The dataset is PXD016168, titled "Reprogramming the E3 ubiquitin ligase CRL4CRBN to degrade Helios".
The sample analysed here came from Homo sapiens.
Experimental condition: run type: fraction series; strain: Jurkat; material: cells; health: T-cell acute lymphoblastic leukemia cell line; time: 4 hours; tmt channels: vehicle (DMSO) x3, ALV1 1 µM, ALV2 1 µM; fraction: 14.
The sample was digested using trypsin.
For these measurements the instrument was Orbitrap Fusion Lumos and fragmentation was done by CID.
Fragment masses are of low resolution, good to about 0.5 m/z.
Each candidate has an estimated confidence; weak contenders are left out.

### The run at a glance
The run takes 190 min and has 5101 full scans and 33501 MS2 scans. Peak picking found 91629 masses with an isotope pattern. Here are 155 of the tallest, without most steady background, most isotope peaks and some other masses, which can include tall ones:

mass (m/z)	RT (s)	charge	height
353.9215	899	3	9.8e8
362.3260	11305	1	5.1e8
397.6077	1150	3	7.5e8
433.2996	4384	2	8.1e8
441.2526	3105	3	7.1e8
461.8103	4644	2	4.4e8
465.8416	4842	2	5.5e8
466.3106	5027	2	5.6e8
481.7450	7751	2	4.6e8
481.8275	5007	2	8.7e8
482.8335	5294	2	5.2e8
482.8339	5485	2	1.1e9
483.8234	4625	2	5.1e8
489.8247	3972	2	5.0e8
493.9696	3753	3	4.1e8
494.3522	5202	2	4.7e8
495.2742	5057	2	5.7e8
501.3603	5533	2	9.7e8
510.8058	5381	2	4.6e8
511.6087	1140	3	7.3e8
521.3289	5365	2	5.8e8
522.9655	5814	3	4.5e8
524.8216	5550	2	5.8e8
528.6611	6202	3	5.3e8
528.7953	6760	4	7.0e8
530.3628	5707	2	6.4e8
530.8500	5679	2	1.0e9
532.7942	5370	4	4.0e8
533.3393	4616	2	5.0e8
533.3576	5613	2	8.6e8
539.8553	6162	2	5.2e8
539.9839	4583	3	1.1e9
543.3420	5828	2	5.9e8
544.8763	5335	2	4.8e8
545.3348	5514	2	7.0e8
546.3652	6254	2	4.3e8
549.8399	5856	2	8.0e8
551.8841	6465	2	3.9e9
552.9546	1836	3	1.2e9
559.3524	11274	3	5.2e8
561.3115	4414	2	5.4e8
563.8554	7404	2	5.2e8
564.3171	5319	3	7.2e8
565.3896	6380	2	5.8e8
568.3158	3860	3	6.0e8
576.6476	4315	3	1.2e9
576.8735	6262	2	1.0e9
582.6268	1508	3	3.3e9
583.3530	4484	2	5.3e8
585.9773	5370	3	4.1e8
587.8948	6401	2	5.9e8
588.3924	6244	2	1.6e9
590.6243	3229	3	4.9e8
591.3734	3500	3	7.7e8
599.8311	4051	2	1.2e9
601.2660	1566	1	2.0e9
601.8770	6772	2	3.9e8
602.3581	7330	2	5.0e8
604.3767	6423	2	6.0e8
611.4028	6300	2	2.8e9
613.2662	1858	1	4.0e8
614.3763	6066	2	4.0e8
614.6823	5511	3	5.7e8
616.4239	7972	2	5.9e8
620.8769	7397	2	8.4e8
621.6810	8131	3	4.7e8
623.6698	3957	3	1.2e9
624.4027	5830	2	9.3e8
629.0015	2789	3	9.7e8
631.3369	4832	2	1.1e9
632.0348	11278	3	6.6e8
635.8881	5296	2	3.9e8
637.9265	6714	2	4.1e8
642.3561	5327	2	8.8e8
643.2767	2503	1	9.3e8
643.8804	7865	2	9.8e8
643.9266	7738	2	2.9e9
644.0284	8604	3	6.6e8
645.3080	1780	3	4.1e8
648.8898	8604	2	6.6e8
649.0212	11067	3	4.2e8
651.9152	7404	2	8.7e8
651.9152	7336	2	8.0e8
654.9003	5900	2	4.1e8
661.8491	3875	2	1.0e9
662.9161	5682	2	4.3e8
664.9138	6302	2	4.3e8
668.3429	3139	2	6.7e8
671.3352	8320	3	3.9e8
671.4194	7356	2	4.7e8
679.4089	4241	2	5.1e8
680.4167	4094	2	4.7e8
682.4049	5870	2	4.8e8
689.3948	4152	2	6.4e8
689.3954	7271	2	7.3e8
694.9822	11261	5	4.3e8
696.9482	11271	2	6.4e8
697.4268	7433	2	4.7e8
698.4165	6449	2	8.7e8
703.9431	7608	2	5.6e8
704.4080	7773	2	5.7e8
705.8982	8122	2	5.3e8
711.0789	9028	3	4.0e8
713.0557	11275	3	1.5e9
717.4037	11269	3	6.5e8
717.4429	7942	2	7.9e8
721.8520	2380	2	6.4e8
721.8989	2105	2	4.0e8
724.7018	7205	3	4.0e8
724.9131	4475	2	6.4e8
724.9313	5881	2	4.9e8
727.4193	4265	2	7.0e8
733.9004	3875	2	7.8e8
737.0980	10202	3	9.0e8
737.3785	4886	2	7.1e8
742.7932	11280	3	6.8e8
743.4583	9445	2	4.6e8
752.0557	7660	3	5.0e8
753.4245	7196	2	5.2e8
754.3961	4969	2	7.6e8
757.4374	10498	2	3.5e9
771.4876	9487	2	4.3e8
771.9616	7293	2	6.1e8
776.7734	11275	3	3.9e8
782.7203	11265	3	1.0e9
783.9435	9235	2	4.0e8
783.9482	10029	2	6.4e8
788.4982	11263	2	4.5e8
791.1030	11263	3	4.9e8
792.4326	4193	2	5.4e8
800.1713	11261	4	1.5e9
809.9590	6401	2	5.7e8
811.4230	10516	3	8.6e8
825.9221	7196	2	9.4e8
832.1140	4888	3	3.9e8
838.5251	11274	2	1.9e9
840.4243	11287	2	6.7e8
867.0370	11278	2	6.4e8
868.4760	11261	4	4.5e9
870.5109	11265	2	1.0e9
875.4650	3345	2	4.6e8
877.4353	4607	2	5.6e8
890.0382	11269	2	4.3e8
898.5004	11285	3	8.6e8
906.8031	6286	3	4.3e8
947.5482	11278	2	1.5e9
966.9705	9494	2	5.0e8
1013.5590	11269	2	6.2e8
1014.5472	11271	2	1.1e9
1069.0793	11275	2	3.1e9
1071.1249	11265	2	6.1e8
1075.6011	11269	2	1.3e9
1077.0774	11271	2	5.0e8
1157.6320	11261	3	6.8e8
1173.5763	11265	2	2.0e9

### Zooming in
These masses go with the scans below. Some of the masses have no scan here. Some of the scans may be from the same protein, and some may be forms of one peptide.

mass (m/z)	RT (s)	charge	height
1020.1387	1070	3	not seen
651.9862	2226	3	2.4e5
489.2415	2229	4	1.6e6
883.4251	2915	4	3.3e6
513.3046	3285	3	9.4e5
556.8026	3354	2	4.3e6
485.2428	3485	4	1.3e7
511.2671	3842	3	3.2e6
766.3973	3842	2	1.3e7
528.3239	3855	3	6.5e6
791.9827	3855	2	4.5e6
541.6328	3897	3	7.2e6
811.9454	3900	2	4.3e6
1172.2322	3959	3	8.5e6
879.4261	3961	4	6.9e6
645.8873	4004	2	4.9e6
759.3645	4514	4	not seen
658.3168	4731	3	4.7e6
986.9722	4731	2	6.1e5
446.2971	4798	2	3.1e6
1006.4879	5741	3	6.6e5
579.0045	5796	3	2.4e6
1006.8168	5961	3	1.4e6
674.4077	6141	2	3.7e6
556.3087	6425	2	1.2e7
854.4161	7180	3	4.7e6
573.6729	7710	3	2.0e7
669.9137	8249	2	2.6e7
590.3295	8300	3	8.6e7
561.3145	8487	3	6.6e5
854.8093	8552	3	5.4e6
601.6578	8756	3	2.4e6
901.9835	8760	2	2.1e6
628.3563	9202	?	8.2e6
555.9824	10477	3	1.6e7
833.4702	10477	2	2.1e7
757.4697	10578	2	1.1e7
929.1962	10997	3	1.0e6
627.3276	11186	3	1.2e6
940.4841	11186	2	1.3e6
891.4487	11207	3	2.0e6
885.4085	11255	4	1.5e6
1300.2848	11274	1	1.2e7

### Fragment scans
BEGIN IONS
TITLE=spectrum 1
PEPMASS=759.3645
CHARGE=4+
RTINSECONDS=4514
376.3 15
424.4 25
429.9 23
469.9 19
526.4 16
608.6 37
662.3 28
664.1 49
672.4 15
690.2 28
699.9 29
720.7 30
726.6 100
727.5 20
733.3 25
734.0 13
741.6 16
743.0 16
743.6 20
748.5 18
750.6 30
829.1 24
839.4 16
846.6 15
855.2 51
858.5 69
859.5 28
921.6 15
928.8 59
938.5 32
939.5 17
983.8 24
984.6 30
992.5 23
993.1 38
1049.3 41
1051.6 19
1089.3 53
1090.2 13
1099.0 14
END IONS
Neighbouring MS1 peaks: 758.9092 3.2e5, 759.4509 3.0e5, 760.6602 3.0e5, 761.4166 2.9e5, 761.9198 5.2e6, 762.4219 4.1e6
Sequences that fit:
1. [+229.1629]-N[+0.9840]GNYC[+57.0215]VLQM[+15.9949]DQSYK[+229.1629]PDENEVR, 75%
2. [+229.1629]-NGN[+0.9840]YC[+57.0215]VLQM[+15.9949]DQSYK[+229.1629]PDENEVR, 10%
3. other, 15%
Ion assignments, taking the likeliest candidate:
- y7++, 429.9
- y8++, 608.6
- b4-NH3+ or y14+++, 662.3
- y15+++, 699.9
- y10++, 733.3
- b12++, 829.1
- b5+, 839.4
- y12++, 855.2
- y7+, 858.5
- y7+ isotope, 859.5
- y13++, 928.8
- b6+, 938.5
- b6+ isotope, 939.5
- y14++, 992.5
- y15++, 1049.3
- b7+, 1051.6
- b14++, 1089.3

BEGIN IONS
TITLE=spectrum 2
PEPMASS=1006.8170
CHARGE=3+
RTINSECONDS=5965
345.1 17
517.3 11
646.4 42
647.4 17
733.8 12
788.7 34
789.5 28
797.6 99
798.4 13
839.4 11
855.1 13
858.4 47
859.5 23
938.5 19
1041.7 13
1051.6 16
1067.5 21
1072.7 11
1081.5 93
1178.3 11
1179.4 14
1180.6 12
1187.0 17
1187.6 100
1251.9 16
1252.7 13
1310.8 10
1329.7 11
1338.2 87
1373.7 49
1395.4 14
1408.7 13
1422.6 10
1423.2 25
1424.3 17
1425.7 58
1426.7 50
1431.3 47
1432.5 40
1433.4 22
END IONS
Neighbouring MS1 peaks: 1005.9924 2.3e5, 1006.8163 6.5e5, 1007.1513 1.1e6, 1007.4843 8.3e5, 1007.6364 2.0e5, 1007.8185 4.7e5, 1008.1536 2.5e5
Sequences that fit:
1. [+229.1629]-N[+0.9840]GNYC[+57.0215]VLQMDQSYK[+229.1629]PDENEVR, 90%
2. [+229.1629]-NGN[+0.9840]YC[+57.0215]VLQMDQSYK[+229.1629]PDENEVR, 10%
Ion assignments, taking the likeliest candidate:
- b1+, 345.1
- y4+, 517.3
- y5+, 646.4
- y5+ isotope, 647.4
- y10++, 733.8
- y11++, 797.6
- b5+, 839.4
- y12++, 855.1
- y7+, 858.4
- y7+ isotope, 859.5
- b6+, 938.5
- b7+, 1051.6
- b14++, 1081.5
- b16-H2O++, 1178.3
- b16++, 1187.0
- b17++ or y18++, 1251.9
- b9+, 1310.8
- b20++, 1422.6
- b10+, 1425.7
- b10+ isotope, 1426.7

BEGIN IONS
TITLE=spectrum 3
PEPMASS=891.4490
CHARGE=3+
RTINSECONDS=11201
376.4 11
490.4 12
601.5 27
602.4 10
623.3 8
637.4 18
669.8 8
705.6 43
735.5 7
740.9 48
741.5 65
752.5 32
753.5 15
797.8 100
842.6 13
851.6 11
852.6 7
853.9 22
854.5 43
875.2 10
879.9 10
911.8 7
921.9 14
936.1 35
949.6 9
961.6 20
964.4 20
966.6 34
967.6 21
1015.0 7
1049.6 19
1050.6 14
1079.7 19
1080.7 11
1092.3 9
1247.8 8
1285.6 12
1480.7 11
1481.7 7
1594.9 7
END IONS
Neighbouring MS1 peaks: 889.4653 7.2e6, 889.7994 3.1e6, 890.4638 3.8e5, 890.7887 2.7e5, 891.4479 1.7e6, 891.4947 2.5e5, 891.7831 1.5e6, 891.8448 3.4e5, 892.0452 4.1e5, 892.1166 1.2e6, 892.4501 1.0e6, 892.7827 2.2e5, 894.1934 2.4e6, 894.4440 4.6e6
Sequences that fit:
1. [+229.1629]-VSADTC[+57.0215]SVC[+57.0215]EAALLDVDFNK[+229.1629], 99%
Ion assignments:
- y1+, 376.4
- y2+, 490.4
- y3+, 637.4
- b10++, 669.8
- b11++, 705.6
- y4-NH3+, 735.5
- b12++, 740.9
- y4+, 752.5
- y4+ isotope, 753.5
- b13++, 797.8
- y5+, 851.6
- y5+ isotope, 852.6
- b14++, 853.9
- b15++, 911.8
- y6-NH3+, 949.6
- y6+, 966.6
- y6+ isotope, 967.6
- b8+, 1049.6
- b8+ isotope, 1050.6
- y7+, 1079.7
- y7+ isotope, 1080.7
- b18++, 1092.3
- b12+, 1480.7
- b12+ isotope, 1481.7

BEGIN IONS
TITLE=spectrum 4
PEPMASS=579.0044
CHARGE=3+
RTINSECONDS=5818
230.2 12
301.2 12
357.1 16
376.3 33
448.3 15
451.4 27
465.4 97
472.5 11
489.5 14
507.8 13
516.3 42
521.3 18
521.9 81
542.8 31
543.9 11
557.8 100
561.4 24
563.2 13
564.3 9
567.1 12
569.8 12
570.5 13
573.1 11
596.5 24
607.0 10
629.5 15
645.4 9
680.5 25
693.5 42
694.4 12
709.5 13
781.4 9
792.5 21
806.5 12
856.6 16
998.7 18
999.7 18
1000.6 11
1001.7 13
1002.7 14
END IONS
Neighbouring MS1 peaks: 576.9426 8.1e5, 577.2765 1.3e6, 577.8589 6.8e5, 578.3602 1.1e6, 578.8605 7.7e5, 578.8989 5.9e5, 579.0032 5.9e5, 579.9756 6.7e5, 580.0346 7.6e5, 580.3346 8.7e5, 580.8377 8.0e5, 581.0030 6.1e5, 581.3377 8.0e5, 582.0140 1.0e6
Sequences that fit:
1. [+229.1629]-STVQFHILGM[+15.9949]K[+229.1629], 99%
Ion assignments:
- y1+, 376.3
- b6++, 465.4
- y6++, 472.5
- a3+, 489.5
- b7++, 521.9
- precursor-H2O+++, 573.1
- b9++, 607.0
- b4+, 645.4
- b10++, 680.5
- y4+, 693.5
- y4+ isotope, 694.4
- b5+, 792.5
- y5+, 806.5

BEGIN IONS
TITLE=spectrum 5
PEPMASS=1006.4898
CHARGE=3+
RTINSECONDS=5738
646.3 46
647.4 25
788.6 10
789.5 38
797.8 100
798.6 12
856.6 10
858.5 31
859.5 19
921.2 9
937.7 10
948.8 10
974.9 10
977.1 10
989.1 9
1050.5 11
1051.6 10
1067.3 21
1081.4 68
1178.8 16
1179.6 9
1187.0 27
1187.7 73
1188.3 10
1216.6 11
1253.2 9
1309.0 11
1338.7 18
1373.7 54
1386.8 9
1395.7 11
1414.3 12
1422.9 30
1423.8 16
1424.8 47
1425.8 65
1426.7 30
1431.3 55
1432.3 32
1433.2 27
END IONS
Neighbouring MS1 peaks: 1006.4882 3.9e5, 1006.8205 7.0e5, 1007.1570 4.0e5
Against scan 2, the neutral mass is about 0.98 Da lighter. The peaks in common include scan 2's b16++, y5+, y7+ and y11++.
Sequences that fit:
1. [+229.1629]-NGNYC[+57.0215]VLQMDQSYK[+229.1629]PDENEVR, 90%
Ion assignments:
- y5+, 646.3
- y5+ isotope, 647.4
- y11-H2O++, 788.6
- y11++, 797.8
- y7+, 858.5
- y7+ isotope, 859.5
- b6+, 937.7
- b7+, 1050.5
- b8+, 1178.8
- b16++, 1187.0
- y19++, 1309.0
- b10+, 1424.8

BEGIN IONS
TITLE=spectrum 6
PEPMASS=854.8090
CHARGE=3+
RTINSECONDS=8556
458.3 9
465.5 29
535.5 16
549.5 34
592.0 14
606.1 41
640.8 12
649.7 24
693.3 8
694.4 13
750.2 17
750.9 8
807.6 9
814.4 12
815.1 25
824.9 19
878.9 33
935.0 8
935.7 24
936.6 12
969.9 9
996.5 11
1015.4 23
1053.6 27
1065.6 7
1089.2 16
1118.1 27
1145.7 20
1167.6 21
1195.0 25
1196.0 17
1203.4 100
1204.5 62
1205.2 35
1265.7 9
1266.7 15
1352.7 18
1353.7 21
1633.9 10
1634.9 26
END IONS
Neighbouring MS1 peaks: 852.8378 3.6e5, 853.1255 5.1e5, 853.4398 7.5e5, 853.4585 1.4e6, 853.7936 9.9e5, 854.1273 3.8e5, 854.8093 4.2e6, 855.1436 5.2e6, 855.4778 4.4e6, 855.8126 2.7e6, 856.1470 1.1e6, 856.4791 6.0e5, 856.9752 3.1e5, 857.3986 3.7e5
Sequences that fit:
1. [+229.1629]-VENK[+229.1629]PALSSNEQLC[+57.0215]FLVR, 99%
Ion assignments:
- b2+, 458.3
- b4++, 465.5
- b6++, 549.5
- b7++, 606.1
- b8++, 649.7
- b9++, 693.3
- y5+, 694.4
- b10++, 750.2
- y6+, 807.6
- b11++, 814.4
- b12++, 878.9
- b13++, 935.0
- y7+, 935.7
- y7+ isotope, 936.6
- y15++, 996.5
- b14++, 1015.4
- y16++, 1053.6
- b17++, 1195.0
- y10+, 1265.7
- y11+, 1352.7
- y14+, 1633.9

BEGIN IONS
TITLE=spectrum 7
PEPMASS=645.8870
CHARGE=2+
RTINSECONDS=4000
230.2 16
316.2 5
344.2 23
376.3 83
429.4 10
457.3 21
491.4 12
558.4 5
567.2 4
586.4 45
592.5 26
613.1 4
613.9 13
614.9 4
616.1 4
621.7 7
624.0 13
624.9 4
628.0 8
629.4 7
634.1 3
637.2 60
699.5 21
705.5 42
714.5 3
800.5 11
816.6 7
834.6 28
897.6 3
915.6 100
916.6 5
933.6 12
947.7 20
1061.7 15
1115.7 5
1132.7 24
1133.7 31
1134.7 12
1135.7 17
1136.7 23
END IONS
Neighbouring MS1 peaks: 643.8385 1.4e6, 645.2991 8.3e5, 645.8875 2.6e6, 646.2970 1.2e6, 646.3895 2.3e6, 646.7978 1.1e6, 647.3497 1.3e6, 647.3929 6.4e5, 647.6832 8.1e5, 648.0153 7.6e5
Sequences that fit:
1. [+229.1629]-NLELTDK[+229.1629], 99%
Ion assignments:
- a1+, 316.2
- b1+, 344.2
- y1+, 376.3
- a2+, 429.4
- b2+, 457.3
- y2+, 491.4
- a3+, 558.4
- b3+, 586.4
- y3+, 592.5
- precursor-H2O++, 637.2
- b4+, 699.5
- y4+, 705.5
- b5+, 800.5
- y5-H2O+, 816.6
- y5+, 834.6
- b6-H2O+, 897.6
- b6+, 915.6
- b6+ isotope, 916.6
- y6+, 947.7

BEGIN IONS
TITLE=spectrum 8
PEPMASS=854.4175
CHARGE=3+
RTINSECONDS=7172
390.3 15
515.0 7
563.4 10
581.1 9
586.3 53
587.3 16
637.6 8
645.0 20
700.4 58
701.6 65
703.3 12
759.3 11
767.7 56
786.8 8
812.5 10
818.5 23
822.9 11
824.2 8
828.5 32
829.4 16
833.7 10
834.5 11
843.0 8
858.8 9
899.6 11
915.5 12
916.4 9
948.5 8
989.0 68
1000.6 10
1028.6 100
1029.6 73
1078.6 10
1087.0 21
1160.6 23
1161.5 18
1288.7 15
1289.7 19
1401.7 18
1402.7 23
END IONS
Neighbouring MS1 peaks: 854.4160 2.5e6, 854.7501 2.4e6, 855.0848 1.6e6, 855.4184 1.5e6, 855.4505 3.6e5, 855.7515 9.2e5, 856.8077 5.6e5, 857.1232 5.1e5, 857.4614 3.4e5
Sequences that fit:
1. [+229.1629]-TPC[+57.0215]DPDLPYIC[+57.0215]TAQNPVSQR, 99%
Ion assignments:
- y3+, 390.3
- b7++, 515.0
- b8++, 563.4
- y10++, 581.1
- y5+, 586.3
- y5+ isotope, 587.3
- y11++, 637.6
- b9++, 645.0
- y6+, 700.4
- b10++, 701.6
- b4+, 703.3
- y13++, 767.7
- b12-H2O++, 822.9
- y7+, 828.5
- y7+ isotope, 829.4
- y8+, 899.6
- b6+, 915.5
- b6+ isotope, 916.4
- y9+, 1000.6
- b7+, 1028.6
- b7+ isotope, 1029.6
- y10+, 1160.6
- y10+ isotope, 1161.5
- b9+, 1288.7
- b10+, 1401.7

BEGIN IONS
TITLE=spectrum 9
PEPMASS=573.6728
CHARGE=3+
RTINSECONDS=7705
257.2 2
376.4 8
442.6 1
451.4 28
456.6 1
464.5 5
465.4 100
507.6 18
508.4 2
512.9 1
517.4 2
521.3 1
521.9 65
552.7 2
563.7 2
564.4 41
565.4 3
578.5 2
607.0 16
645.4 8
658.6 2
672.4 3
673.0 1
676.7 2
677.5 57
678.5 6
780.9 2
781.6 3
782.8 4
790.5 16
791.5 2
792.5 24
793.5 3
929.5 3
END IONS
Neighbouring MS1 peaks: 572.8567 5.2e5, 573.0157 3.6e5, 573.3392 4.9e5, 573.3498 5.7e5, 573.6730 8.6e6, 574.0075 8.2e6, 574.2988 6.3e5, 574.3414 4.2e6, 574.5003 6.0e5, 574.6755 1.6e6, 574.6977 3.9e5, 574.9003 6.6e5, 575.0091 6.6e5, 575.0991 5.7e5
Compared with scan 4, the neutral mass is about 15.99 Da lighter. Recurring here: scan 4's b4+, b5+, b6++, b7++, b9++ and y1+. Shifted by that mass, divided by the ion's charge: scan 4's b10++ to 672.4, y4+ to 677.5, y5+ to 790.5, y6++ to 464.5.
Sequences that fit:
1. [+229.1629]-STVQFHILGMK[+229.1629], 99%
Ion assignments:
- y1+, 376.4
- y6++, 464.5
- b6++, 465.4
- b3+, 517.4
- b7++, 521.9
- y3+, 564.4
- y3+ isotope, 565.4
- b9++, 607.0
- b4+, 645.4
- b10++, 672.4
- y4+, 677.5
- y4+ isotope, 678.5
- y5+, 790.5
- y5+ isotope, 791.5
- b5+, 792.5
- b5+ isotope, 793.5
- b6+, 929.5

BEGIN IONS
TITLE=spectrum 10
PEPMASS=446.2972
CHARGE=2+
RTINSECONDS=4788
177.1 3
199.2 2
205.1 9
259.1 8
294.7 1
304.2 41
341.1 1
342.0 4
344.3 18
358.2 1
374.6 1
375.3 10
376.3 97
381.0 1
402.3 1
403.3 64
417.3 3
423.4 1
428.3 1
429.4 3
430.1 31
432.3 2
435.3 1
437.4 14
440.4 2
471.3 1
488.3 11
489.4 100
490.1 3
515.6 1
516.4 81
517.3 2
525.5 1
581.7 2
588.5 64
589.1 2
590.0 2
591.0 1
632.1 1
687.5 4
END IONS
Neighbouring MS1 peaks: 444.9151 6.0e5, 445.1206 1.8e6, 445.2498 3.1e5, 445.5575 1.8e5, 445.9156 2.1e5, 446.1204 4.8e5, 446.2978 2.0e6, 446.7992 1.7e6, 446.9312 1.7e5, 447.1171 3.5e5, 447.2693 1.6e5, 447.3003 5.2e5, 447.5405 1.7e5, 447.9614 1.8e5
Sequences that fit: no confident match

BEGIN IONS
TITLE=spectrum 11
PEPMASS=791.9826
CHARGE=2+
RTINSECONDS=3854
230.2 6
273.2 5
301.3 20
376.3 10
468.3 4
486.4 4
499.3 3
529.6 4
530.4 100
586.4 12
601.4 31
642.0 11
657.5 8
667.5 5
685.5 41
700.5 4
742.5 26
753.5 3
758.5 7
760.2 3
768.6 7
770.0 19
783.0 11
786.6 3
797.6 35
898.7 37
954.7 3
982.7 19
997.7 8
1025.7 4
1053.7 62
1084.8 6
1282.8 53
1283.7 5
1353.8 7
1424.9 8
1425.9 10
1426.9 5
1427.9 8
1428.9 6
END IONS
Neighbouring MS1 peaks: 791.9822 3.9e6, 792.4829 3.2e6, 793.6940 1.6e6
Sequences that fit:
1. [+229.1629]-APTSVTPVAPGK[+229.1629], 99%
Ion assignments:
- a1+, 273.2
- b1+, 301.3
- y1+, 376.3
- b3+, 499.3
- y3+, 530.4
- b4+, 586.4
- y4+, 601.4
- y11++, 642.0
- a5+, 657.5
- b5-H2O+, 667.5
- b5+, 685.5
- y5+, 700.5
- a6+, 758.5
- b6-H2O+, 768.6
- precursor-H2O++, 783.0
- b6+, 786.6
- y6+, 797.6
- y7+, 898.7
- a8+, 954.7
- b8+, 982.7
- y8+, 997.7
- a9+, 1025.7
- b9+, 1053.7
- y9+, 1084.8
- y11+, 1282.8
- y11+ isotope, 1283.7

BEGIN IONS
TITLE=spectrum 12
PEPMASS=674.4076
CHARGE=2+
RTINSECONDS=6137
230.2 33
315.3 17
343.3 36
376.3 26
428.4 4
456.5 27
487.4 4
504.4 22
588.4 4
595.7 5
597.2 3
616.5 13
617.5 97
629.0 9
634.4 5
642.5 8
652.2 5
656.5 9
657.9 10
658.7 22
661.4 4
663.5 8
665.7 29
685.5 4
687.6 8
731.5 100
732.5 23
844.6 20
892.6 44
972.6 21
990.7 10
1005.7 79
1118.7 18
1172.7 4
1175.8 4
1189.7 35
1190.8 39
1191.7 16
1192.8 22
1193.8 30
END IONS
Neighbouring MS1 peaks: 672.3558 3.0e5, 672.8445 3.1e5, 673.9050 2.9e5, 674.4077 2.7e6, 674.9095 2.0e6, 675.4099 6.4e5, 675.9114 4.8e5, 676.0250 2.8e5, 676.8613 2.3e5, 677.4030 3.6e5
Sequences that fit:
1. [+229.1629]-ILC[+57.0215]DIQK[+229.1629], 99%
Ion assignments:
- a1+, 315.3
- b1+, 343.3
- y1+, 376.3
- a2+, 428.4
- b2+, 456.5
- y2-NH3+, 487.4
- y2+, 504.4
- a3+, 588.4
- b3+, 616.5
- y3+, 617.5
- precursor-H2O++, 665.7
- b4+, 731.5
- y4+, 732.5
- b5+, 844.6
- y5+, 892.6
- b6+, 972.6
- y6+, 1005.7

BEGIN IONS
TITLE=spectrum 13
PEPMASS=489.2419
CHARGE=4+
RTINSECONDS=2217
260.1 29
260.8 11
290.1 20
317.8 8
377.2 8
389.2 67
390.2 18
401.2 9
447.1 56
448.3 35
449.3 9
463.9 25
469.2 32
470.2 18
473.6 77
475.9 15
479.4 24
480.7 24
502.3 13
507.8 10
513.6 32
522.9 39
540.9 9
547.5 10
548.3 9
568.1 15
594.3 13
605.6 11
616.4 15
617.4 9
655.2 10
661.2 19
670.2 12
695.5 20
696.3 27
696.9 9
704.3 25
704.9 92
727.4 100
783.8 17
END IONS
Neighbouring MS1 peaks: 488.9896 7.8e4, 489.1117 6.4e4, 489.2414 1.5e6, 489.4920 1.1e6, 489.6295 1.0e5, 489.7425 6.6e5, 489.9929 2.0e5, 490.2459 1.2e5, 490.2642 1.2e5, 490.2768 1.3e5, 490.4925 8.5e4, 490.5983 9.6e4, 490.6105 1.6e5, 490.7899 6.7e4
Sequences that fit:
1. [+229.1629]-M[+15.9949]AVSWHHDENLVDR, 99%
Ion assignments:
- y2+, 290.1
- b1+, 377.2
- y3+, 389.2
- y3+ isotope, 390.2
- b9+++, 447.1
- y4+, 502.3
- b11+++, 522.9
- b3+, 547.5
- y9++, 568.1
- b8++, 605.6
- y5+, 616.4
- b9++, 670.2
- y11++, 704.3

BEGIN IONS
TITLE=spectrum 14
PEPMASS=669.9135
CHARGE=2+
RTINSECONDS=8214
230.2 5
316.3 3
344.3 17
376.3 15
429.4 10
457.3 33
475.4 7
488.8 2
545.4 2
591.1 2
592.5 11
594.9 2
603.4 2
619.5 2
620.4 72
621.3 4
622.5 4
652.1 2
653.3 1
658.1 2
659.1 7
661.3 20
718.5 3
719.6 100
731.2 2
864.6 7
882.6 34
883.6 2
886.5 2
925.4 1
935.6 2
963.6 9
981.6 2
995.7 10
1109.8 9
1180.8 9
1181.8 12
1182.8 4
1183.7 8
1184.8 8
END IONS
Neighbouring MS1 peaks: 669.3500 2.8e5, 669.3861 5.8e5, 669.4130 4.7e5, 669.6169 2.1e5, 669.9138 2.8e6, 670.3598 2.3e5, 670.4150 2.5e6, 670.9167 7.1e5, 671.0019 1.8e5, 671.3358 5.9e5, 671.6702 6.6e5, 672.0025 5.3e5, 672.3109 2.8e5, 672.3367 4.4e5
Sequences that fit:
1. [+229.1629]-NLYPFVK[+229.1629], 99%
Ion assignments:
- a1+, 316.3
- b1+, 344.3
- y1+, 376.3
- a2+, 429.4
- b2+, 457.3
- y2+, 475.4
- a3+, 592.5
- b3-NH3+, 603.4
- b3+, 620.4
- b3+ isotope, 621.3
- y3+, 622.5
- y4+, 719.6
- b5+, 864.6
- y5+, 882.6
- y5+ isotope, 883.6
- a6+, 935.6
- b6+, 963.6
- y6+, 995.7

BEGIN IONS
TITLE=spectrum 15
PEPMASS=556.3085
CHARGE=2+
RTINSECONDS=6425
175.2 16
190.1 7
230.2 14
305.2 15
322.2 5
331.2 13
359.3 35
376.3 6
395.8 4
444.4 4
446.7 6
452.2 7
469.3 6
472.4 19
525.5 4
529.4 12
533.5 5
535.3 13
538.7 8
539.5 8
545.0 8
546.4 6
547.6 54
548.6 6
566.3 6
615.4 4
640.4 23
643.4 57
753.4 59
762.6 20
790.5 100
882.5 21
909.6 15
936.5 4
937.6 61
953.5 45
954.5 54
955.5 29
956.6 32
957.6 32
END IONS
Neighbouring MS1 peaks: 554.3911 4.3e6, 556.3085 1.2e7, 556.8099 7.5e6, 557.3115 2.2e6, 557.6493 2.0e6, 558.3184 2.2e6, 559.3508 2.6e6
Sequences that fit:
1. [+229.1629]-ELGNFFR, 99%
Ion assignments:
- y1+, 175.2
- y2-NH3+, 305.2
- y2+, 322.2
- a1+, 331.2
- b1+, 359.3
- a2+, 444.4
- y3+, 469.3
- b2+, 472.4
- b3+, 529.4
- precursor-H2O++, 547.6
- y4-NH3+, 566.3
- a4+, 615.4
- y5+, 640.4
- b4+, 643.4
- y6+, 753.4
- a5+, 762.6
- b5+, 790.5
- a6+, 909.6
- b6+, 937.6

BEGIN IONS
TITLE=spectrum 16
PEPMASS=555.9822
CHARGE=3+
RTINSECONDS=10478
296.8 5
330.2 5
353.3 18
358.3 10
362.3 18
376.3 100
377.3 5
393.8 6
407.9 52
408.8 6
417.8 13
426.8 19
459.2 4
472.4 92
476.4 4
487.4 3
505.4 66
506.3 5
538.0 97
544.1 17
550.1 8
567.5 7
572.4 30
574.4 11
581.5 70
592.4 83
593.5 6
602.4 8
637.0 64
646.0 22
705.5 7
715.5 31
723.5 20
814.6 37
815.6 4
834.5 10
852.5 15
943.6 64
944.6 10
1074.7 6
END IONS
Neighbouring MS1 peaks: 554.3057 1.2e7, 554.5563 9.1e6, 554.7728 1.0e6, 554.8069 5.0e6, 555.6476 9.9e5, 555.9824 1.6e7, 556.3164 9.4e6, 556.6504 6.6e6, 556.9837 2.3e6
Sequences that fit:
1. [+229.1629]-VLC[+57.0215]LVEMSEK[+229.1629], 99%
Ion assignments:
- y3++, 296.8
- y1-H2O+ or b4++, 358.3
- y4++, 362.3
- y1+, 376.3
- y1+ isotope, 377.3
- b5++, 407.9
- y5-H2O++, 417.8
- y5++, 426.8
- b6++, 472.4
- y6++, 476.4
- y2-H2O+, 487.4
- y2+, 505.4
- y2+ isotope, 506.3
- b7++, 538.0
- precursor-H2O+++, 550.1
- b8-H2O++, 572.4
- a3+ or y3-H2O+, 574.4
- b8++, 581.5
- y3+, 592.4
- y3+ isotope, 593.5
- b3+, 602.4
- b9-H2O++, 637.0
- b9++, 646.0
- y4-H2O+, 705.5
- b4+, 715.5
- y4+, 723.5
- b5+, 814.6
- b5+ isotope, 815.6
- y5-H2O+, 834.5
- y5+, 852.5
- b6+, 943.6
- b6+ isotope, 944.6
- b7+, 1074.7

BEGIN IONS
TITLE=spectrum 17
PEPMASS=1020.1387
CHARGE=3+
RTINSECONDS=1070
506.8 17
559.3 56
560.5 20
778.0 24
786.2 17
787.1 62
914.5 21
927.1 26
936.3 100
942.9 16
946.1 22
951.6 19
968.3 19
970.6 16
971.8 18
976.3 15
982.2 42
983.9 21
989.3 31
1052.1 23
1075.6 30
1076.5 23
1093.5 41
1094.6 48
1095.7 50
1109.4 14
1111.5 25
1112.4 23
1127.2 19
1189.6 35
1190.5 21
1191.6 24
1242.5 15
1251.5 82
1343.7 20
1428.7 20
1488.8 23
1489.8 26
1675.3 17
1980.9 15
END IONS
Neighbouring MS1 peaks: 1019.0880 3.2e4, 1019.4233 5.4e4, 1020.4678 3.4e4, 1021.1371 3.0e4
Sequences that fit: no peptide assigned

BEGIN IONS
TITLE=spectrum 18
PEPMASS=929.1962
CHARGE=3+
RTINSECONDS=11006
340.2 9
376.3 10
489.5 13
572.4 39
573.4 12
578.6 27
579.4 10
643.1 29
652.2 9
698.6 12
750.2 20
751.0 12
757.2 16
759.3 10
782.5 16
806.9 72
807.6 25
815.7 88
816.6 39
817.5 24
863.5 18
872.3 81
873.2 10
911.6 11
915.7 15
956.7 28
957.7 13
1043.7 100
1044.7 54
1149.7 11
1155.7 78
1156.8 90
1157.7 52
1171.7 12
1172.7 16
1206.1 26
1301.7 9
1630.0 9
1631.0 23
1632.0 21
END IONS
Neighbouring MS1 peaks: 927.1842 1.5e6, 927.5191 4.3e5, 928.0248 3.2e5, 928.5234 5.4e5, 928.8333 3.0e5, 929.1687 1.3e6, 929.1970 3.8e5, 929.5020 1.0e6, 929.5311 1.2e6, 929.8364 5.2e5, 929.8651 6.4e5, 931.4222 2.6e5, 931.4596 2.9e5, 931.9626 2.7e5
Sequences that fit:
1. [+229.1629]-QTLPISGSQTGSSGVISPQELLK[+229.1629], 90%
Ion assignments:
- y1+, 376.3
- y2+, 489.5
- b3+, 572.4
- b3+ isotope, 573.4
- b14-H2O++, 757.2
- b5+, 782.5
- b15++, 815.7
- b16++, 872.3
- b17++, 915.7
- y6+, 956.7
- y6+ isotope, 957.7
- y7+, 1043.7
- y7+ isotope, 1044.7
- y8+, 1156.8
- y8+ isotope, 1157.7
- b15+, 1630.0

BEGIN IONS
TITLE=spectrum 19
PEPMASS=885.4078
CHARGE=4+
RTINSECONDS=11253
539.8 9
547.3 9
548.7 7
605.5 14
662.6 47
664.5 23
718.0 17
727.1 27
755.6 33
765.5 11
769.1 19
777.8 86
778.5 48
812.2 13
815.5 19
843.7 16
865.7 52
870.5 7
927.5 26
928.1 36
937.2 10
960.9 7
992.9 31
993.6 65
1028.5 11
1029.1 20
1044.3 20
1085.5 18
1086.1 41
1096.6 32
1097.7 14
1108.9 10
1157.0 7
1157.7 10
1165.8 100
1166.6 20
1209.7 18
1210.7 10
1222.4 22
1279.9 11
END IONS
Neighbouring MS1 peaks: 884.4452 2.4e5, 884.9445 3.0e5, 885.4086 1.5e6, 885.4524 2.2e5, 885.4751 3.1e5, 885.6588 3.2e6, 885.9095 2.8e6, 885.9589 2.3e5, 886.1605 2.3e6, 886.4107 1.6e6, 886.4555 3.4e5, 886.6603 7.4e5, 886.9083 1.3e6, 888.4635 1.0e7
Sequences that fit:
1. [+229.1629]-FSSITDTDIC[+57.0215]NAMAC[+57.0215]LGEPDHNEALSVDAR, 90%
Ion assignments:
- y5+, 547.3
- y18+++ or y12++, 662.6
- b4+, 664.5
- y13++, 727.1
- y14++, 755.6
- b5+, 765.5
- y15++, 812.2
- y22+++, 815.5
- b13++ or y8-NH3+, 843.7
- y17++, 927.5
- y18++, 992.9
- y19++, 1028.5
- b17++, 1044.3
- y20++, 1085.5
- b8+, 1096.6
- b8+ isotope, 1097.7
- b18++, 1108.9
- y21++, 1165.8
- b9+, 1209.7
- b9+ isotope, 1210.7
- y22++, 1222.4
- y23++, 1279.9

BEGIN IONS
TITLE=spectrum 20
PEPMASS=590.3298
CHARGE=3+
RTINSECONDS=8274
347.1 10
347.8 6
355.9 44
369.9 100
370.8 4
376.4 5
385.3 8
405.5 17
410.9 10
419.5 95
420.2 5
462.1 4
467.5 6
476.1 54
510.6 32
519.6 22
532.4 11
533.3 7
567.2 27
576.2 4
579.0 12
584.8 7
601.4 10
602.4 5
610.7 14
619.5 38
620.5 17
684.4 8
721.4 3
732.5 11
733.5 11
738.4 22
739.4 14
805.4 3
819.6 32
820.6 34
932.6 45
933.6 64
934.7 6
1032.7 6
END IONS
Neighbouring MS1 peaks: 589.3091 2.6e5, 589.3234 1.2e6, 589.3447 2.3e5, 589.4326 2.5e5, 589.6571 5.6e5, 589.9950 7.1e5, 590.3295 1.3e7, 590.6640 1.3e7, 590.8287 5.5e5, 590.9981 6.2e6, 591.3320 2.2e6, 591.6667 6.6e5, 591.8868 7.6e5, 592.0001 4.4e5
Sequences that fit:
1. [+229.1629]-PC[+57.0215]NHVLSLSFPIR, 99%
Ion assignments:
- b4++, 369.9
- y3+, 385.3
- b5++, 419.5
- b6++, 476.1
- b7++, 519.6
- y4+, 532.4
- b8-H2O++ or b8-NH3++, 567.2
- b3+, 601.4
- b9-H2O++ or b9-NH3++, 610.7
- y5+ or b9++, 619.5
- b4-NH3+, 721.4
- y6+, 732.5
- b4+, 738.4
- y7+, 819.6
- y8+, 932.6

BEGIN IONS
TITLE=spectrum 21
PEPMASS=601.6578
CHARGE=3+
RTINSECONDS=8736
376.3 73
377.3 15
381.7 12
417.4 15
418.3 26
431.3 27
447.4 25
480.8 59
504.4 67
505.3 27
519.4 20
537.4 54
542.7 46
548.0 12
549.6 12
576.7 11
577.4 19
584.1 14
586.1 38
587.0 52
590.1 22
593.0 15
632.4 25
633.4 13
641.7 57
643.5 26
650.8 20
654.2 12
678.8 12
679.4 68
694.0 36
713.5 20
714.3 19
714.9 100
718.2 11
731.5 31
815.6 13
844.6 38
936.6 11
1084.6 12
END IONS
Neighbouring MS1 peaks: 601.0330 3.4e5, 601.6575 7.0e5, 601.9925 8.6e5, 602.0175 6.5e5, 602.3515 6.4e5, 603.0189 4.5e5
Sequences that fit:
1. [+229.1629]-EFSITEFSEGAK[+229.1629], 99%
Ion assignments:
- y1+, 376.3
- y1+ isotope, 377.3
- y2+, 447.4
- y3+, 504.4
- y3+ isotope, 505.3
- b7++, 542.7
- y8++, 549.6
- b8++, 586.1
- b10++, 678.8
- b6+, 936.6

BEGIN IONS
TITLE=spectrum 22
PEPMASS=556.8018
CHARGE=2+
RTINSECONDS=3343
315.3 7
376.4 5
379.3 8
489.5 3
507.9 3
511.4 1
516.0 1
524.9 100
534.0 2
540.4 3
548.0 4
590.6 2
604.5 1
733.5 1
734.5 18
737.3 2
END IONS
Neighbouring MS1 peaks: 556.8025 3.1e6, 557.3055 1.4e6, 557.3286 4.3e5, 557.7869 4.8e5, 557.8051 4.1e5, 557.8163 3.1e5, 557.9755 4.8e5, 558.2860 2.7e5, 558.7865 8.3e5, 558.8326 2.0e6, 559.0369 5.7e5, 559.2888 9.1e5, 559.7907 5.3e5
Sequences that fit:
1. [+229.1629]-YLLDGM[+15.9949]R, 60%
2. other, 40%
Ion assignments:
- y3+, 379.3
- precursor-H2O++, 548.0
- b4+, 734.5

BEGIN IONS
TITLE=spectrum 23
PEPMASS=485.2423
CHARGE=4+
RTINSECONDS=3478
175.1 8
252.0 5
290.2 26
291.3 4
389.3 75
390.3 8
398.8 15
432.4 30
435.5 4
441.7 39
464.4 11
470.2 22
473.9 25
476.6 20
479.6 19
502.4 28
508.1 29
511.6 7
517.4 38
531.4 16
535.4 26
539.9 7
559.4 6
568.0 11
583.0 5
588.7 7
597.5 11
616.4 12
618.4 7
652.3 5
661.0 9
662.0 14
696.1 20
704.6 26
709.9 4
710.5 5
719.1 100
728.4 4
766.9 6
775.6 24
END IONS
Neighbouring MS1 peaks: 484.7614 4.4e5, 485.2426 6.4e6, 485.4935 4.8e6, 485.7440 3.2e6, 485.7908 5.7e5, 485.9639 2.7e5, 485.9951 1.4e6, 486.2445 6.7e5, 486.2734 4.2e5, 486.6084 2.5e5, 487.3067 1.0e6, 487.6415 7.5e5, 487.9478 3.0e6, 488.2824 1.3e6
Compared with scan 13, this peptide measures about 16.00 Da lighter. Shared peaks include that scan's y2+, y3+, y4+, y5+, y9++ and y11++. Moved by the same mass, divided by the ion's charge: scan 13's b3+ to 531.4, b8++ to 597.5, b9++ to 662.0, b9+++ to 441.7, b11+++ to 517.4.
Sequences that fit:
1. [+229.1629]-MAVSWHHDENLVDR, 99%
Ion assignments:
- y1+, 175.1
- y2+, 290.2
- y3+, 389.3
- y3+ isotope, 390.3
- b8+++, 398.8
- b2+, 432.4
- b9+++, 441.7
- y11+++, 470.2
- b10+++, 479.6
- y4+, 502.4
- b11+++, 517.4
- b3+, 531.4
- b7++, 539.9
- y9++, 568.0
- b8++, 597.5
- y5+, 616.4
- b4+, 618.4
- y10++, 661.0
- b9++, 662.0
- y11++, 704.6
- b10-H2O++, 709.9
- b10++, 719.1
- y6-NH3+, 728.4
- b11++, 775.6

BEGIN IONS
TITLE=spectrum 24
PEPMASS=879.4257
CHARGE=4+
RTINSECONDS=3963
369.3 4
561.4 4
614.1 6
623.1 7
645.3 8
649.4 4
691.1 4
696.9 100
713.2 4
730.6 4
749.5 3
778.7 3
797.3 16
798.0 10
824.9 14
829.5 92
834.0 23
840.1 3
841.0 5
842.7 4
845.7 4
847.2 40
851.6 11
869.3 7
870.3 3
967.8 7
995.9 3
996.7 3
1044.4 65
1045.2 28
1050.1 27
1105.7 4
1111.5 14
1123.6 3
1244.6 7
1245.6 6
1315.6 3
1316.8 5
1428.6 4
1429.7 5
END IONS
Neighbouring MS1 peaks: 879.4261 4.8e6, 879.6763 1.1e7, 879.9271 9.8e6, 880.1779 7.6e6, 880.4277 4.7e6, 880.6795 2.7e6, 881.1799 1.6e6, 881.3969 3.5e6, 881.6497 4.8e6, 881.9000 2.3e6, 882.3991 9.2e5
Sequences that fit:
1. [+42.0106]-AAPSPSGGGGSGGGSGSGTPGPVGSPAPGHPAVSSMQGK[+229.1629], 90%
Ion assignments:
- b4+, 369.3
- y3+, 561.4
- b8-H2O+, 649.4
- y24+++ or y14++, 797.3
- y19++, 995.9
- y20++, 1044.4
- b19+, 1428.6

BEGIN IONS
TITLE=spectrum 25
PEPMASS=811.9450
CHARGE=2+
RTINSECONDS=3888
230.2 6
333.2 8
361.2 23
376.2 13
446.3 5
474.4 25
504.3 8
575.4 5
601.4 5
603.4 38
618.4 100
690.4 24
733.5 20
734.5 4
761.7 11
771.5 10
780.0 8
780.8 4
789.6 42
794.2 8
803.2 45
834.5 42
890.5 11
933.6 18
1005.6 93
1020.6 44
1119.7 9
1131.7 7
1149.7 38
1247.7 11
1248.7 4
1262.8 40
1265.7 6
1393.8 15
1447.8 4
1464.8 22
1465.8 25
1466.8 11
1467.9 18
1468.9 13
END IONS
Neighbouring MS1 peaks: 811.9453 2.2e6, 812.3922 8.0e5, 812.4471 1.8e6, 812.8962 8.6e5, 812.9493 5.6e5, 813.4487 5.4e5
Sequences that fit:
1. [+229.1629]-MIESVTDNQK[+229.1629], 99%
Ion assignments:
- a1+, 333.2
- b1+, 361.2
- y1+, 376.2
- a2+, 446.3
- b2+, 474.4
- y2+, 504.3
- y3-NH3+, 601.4
- b3+, 603.4
- y3+, 618.4
- b4+, 690.4
- y4+, 733.5
- y4+ isotope, 734.5
- b5-H2O+, 771.5
- b5+, 789.6
- precursor-H2O++, 803.2
- y5+, 834.5
- b6+, 890.5
- y6+, 933.6
- b7+, 1005.6
- y7+, 1020.6
- b8+, 1119.7
- y8-H2O+, 1131.7
- y8+, 1149.7
- b9+, 1247.7
- b9+ isotope, 1248.7
- y9+, 1262.8

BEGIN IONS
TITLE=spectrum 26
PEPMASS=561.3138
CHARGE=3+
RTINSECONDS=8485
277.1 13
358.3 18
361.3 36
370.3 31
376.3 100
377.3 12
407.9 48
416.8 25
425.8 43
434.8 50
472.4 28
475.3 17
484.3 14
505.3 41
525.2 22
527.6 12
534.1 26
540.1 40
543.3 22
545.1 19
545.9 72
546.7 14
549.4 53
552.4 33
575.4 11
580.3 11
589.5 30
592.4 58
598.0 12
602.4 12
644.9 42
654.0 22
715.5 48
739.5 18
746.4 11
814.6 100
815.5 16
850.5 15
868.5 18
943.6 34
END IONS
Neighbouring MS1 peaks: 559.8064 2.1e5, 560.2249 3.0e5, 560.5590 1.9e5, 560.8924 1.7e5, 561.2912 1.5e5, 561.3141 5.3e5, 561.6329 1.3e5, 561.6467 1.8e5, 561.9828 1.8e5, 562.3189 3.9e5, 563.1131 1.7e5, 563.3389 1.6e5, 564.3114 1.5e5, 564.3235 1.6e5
Compared with scan 16, the neutral mass is about 15.99 Da heavier. Shared peaks include scan 16's b4+, b5+, b5++, b6+, b6++, y1+, y2+ and y3+. Shifted by that mass, divided by the ion's charge: scan 16's b7++ to 545.9, b8++ to 589.5, b9++ to 654.0, y4+ to 739.5, y4++ to 370.3.
Sequences that fit:
1. [+229.1629]-VLC[+57.0215]LVEM[+15.9949]SEK[+229.1629], 99%
Ion assignments:
- y1-H2O+ or b4++, 358.3
- y4++, 370.3
- y1+, 376.3
- y1+ isotope, 377.3
- b5++, 407.9
- y5++, 434.8
- b6++, 472.4
- y6-H2O++, 475.3
- y6++, 484.3
- y2+, 505.3
- b7++, 545.9
- y3-NH3+, 575.4
- b8-H2O++, 580.3
- b8++, 589.5
- y3+, 592.4
- b3+, 602.4
- b9-H2O++, 644.9
- b9++, 654.0
- b4+, 715.5
- y4+, 739.5
- b5+, 814.6
- b5+ isotope, 815.5
- y5-H2O+, 850.5
- y5+, 868.5
- b6+, 943.6

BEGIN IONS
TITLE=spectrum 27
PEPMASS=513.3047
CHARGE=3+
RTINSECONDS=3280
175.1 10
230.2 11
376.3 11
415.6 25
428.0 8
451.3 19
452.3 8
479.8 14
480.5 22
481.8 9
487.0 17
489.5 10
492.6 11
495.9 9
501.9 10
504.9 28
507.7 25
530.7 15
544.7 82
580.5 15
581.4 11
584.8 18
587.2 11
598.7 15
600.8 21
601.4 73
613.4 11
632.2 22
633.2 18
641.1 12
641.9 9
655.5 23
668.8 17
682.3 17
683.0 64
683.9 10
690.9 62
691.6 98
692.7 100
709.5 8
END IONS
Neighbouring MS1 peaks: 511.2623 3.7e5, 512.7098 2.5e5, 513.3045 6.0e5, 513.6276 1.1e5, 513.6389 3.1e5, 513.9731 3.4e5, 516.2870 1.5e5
Sequences that fit:
1. [+229.1629]-LK[+229.1629]EEELYR, 85%
2. other, 15%
Ion assignments:
- y1+, 175.1
- y3+, 451.3
- y3+ isotope, 452.3
- b4++, 479.8
- precursor-H2O+++, 507.7
- b5++, 544.7
- y4+, 580.5
- y7++, 598.7
- b6++, 600.8
- y5+, 709.5

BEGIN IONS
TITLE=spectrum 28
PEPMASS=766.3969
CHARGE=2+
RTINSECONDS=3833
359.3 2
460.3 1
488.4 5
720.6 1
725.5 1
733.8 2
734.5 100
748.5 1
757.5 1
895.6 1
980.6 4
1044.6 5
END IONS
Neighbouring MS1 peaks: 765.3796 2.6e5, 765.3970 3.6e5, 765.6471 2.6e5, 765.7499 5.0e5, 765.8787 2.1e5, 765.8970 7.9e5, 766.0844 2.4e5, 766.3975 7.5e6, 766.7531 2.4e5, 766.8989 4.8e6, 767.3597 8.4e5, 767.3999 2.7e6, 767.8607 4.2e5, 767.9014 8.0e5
Sequences that fit:
1. [+229.1629]-EEPYFGM[+15.9949]GK[+229.1629], 90%
Ion assignments:
- a2+, 460.3
- b2+, 488.4
- b4+, 748.5
- b5+, 895.6
- y7+, 1044.6

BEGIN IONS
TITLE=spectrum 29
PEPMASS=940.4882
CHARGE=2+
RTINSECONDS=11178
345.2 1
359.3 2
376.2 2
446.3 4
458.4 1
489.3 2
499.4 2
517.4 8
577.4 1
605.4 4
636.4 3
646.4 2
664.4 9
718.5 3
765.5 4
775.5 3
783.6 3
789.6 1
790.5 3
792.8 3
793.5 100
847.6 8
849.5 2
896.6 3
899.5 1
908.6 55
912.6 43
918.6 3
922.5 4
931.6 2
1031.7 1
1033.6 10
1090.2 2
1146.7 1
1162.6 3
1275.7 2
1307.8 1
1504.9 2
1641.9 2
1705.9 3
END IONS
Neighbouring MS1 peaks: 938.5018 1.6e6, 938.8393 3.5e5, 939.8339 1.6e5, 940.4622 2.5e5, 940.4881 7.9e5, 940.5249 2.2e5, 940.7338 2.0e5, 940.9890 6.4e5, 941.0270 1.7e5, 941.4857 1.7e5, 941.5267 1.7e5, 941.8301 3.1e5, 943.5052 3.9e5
Sequences that fit:
1. [+229.1629]-DLFIEADLM[+15.9949]SPLDR, 85%
2. other, 15%
Ion assignments:
- b2+, 458.4
- y9++, 517.4
- a3+, 577.4
- b3+, 605.4
- b4+, 718.5
- b5+ or y7+, 847.6
- b6+, 918.6
- precursor-H2O++, 931.6
- y9+ or b7+, 1033.6
- b8+, 1146.7
- y10+, 1162.6
- b13+, 1705.9

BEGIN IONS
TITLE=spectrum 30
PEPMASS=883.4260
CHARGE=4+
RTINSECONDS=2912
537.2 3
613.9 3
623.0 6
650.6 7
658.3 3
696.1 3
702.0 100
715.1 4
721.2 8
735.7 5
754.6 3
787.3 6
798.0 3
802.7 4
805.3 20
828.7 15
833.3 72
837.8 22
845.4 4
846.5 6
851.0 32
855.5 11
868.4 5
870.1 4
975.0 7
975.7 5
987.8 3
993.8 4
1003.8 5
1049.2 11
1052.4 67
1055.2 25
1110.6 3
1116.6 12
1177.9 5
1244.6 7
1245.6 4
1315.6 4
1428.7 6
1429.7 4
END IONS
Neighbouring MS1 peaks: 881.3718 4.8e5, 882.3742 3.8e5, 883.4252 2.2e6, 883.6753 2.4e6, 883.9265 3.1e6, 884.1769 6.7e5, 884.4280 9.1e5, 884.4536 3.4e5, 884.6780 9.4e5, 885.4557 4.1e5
Sequences that fit:
1. [+42.0106]-AAPSPSGGGGSGGGSGSGTPGPVGSPAPGHPAVSSM[+15.9949]QGK[+229.1629], 85%
2. other, 15%
Ion assignments:
- y20+++, 702.0
- y14++, 805.3
- b11+, 868.4
- y18++, 975.0
- y19++, 1003.8
- y35-H2O+++ or y35-NH3+++, 1049.2
- y8+, 1052.4
- y35+++, 1055.2
- y37+++, 1116.6
- b19+, 1428.7
- b19+ isotope, 1429.7

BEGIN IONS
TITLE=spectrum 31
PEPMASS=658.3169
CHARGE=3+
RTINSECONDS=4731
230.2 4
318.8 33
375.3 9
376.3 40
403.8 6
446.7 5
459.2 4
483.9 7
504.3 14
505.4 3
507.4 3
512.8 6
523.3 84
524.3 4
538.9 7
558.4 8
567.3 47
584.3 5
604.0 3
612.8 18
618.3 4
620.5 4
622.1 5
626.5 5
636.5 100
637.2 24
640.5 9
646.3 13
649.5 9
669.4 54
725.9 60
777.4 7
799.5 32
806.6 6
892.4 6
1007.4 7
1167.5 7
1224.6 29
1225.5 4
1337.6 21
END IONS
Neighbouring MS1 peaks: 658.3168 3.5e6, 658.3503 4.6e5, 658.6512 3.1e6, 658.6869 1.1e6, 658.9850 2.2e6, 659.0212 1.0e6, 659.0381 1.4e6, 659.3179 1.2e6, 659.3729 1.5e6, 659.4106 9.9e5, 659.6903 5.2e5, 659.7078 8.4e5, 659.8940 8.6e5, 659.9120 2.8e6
Sequences that fit:
1. [+229.1629]-QC[+57.0215]QMDDC[+57.0215]GILM[+15.9949]K[+229.1629], 99%
Ion assignments:
- y3++, 318.8
- y4++, 375.3
- y1+, 376.3
- y5++, 403.8
- b5++, 446.7
- y6++, 483.9
- b6++, 504.3
- y2+, 523.3
- y2+ isotope, 524.3
- b7++, 584.3
- b8-H2O++, 604.0
- b8++, 612.8
- y3+, 636.5
- b3+, 646.3
- b9++, 669.4
- b10++, 725.9
- b4+, 777.4
- b11++, 799.5
- y5+, 806.6
- b5+, 892.4
- b6+, 1007.4
- b7+, 1167.5
- b8+, 1224.6
- b8+ isotope, 1225.5
- b9+, 1337.6

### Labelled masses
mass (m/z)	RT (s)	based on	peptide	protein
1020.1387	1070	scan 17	no label	-
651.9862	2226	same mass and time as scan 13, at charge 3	[+229.1629]-M[+15.9949]AVSWHHDENLVDR	FTO
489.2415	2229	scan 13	[+229.1629]-M[+15.9949]AVSWHHDENLVDR	FTO
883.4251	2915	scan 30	[+42.0106]-AAPSPSGGGGSGGGSGSGTPGPVGSPAPGHPAVSSM[+15.9949]QGK[+229.1629]	MAP2K4
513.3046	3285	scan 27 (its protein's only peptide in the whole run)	[+229.1629]-LK[+229.1629]EEELYR	FAM161A (rests on one peptide)
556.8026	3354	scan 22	[+229.1629]-YLLDGM[+15.9949]R (uncertain)	USP16, if the peptide is right
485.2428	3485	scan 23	[+229.1629]-MAVSWHHDENLVDR	FTO
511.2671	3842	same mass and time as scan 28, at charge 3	[+229.1629]-EEPYFGM[+15.9949]GK[+229.1629]	FTO
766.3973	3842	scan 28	[+229.1629]-EEPYFGM[+15.9949]GK[+229.1629]	FTO
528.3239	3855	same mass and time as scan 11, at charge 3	[+229.1629]-APTSVTPVAPGK[+229.1629]	DCP1B
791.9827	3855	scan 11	[+229.1629]-APTSVTPVAPGK[+229.1629]	DCP1B
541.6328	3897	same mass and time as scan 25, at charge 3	[+229.1629]-MIESVTDNQK[+229.1629]	USP16
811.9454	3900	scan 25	[+229.1629]-MIESVTDNQK[+229.1629]	USP16
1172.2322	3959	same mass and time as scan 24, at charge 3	[+42.0106]-AAPSPSGGGGSGGGSGSGTPGPVGSPAPGHPAVSSMQGK[+229.1629]	MAP2K4
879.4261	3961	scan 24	[+42.0106]-AAPSPSGGGGSGGGSGSGTPGPVGSPAPGHPAVSSMQGK[+229.1629]	MAP2K4
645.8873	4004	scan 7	[+229.1629]-NLELTDK[+229.1629]	KNTC1
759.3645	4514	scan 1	[+229.1629]-N[+0.9840]GNYC[+57.0215]VLQM[+15.9949]DQSYK[+229.1629]PDENEVR (site uncertain)	ATIC
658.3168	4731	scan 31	[+229.1629]-QC[+57.0215]QMDDC[+57.0215]GILM[+15.9949]K[+229.1629]	KNTC1
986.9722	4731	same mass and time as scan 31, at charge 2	[+229.1629]-QC[+57.0215]QMDDC[+57.0215]GILM[+15.9949]K[+229.1629]	KNTC1
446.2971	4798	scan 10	no label	-
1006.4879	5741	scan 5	[+229.1629]-NGNYC[+57.0215]VLQMDQSYK[+229.1629]PDENEVR	ATIC
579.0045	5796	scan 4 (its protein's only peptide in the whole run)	[+229.1629]-STVQFHILGM[+15.9949]K[+229.1629]	RCHY1 (rests on one peptide)
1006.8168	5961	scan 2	[+229.1629]-N[+0.9840]GNYC[+57.0215]VLQMDQSYK[+229.1629]PDENEVR (site uncertain)	ATIC
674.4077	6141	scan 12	[+229.1629]-ILC[+57.0215]DIQK[+229.1629]	KNTC1
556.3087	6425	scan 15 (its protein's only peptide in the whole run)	[+229.1629]-ELGNFFR	OGG1 (rests on one peptide)
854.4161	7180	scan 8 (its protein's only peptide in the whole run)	[+229.1629]-TPC[+57.0215]DPDLPYIC[+57.0215]TAQNPVSQR	LY9 (rests on one peptide)
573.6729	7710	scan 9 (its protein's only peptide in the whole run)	[+229.1629]-STVQFHILGMK[+229.1629]	RCHY1 (rests on one peptide)
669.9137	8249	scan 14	[+229.1629]-NLYPFVK[+229.1629]	ATIC
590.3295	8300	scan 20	[+229.1629]-PC[+57.0215]NHVLSLSFPIR	GLUD1 (or a close relative)
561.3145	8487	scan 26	[+229.1629]-VLC[+57.0215]LVEM[+15.9949]SEK[+229.1629]	ARMCX3
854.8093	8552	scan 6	[+229.1629]-VENK[+229.1629]PALSSNEQLC[+57.0215]FLVR	VPS33B
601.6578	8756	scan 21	[+229.1629]-EFSITEFSEGAK[+229.1629]	MAIP1
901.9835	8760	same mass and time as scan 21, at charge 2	[+229.1629]-EFSITEFSEGAK[+229.1629]	MAIP1
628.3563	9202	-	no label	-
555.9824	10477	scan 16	[+229.1629]-VLC[+57.0215]LVEMSEK[+229.1629]	ARMCX3
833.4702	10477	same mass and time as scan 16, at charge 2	[+229.1629]-VLC[+57.0215]LVEMSEK[+229.1629]	ARMCX3
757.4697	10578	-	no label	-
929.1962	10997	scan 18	[+229.1629]-QTLPISGSQTGSSGVISPQELLK[+229.1629]	DCP1B
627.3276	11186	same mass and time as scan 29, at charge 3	[+229.1629]-DLFIEADLM[+15.9949]SPLDR	VPS33B
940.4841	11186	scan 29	[+229.1629]-DLFIEADLM[+15.9949]SPLDR	VPS33B
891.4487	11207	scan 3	[+229.1629]-VSADTC[+57.0215]SVC[+57.0215]EAALLDVDFNK[+229.1629]	TOP3B
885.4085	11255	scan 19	[+229.1629]-FSSITDTDIC[+57.0215]NAMAC[+57.0215]LGEPDHNEALSVDAR	TOP3B
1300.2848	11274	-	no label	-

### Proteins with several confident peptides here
- Scans 1, 2, 5 and 14: 2 peptides of Bifunctional purine biosynthesis protein ATIC (ATIC, P31939). These scans cover residues 102-108 and 359-379 of its 592 residues.
- Scans 3 and 19: 2 peptides of DNA topoisomerase 3-beta-1 (TOP3B, O95985). These scans cover residues 152-181 and 766-785 of its 862 residues.
- Scans 6 and 29: 2 peptides of Vacuolar protein sorting-associated protein 33B (VPS33B, Q9H267). These scans cover residues 38-51 and 69-86 of its 617 residues.
- Scans 7, 12 and 31: 3 peptides of Kinetochore-associated protein 1 (KNTC1, P50748). These scans cover residues 633-639, 965-971 and 1167-1178 of its 2209 residues.
- Scans 11 and 18: 2 peptides of mRNA-decapping enzyme 1B (DCP1B, Q8IZD4). These scans cover residues 387-398 and 432-454 of its 617 residues.
- Scans 13, 23 and 28: 2 peptides of Alpha-ketoglutarate-dependent dioxygenase FTO (FTO, Q9C0B1). These scans cover residues 217-239 of its 505 residues.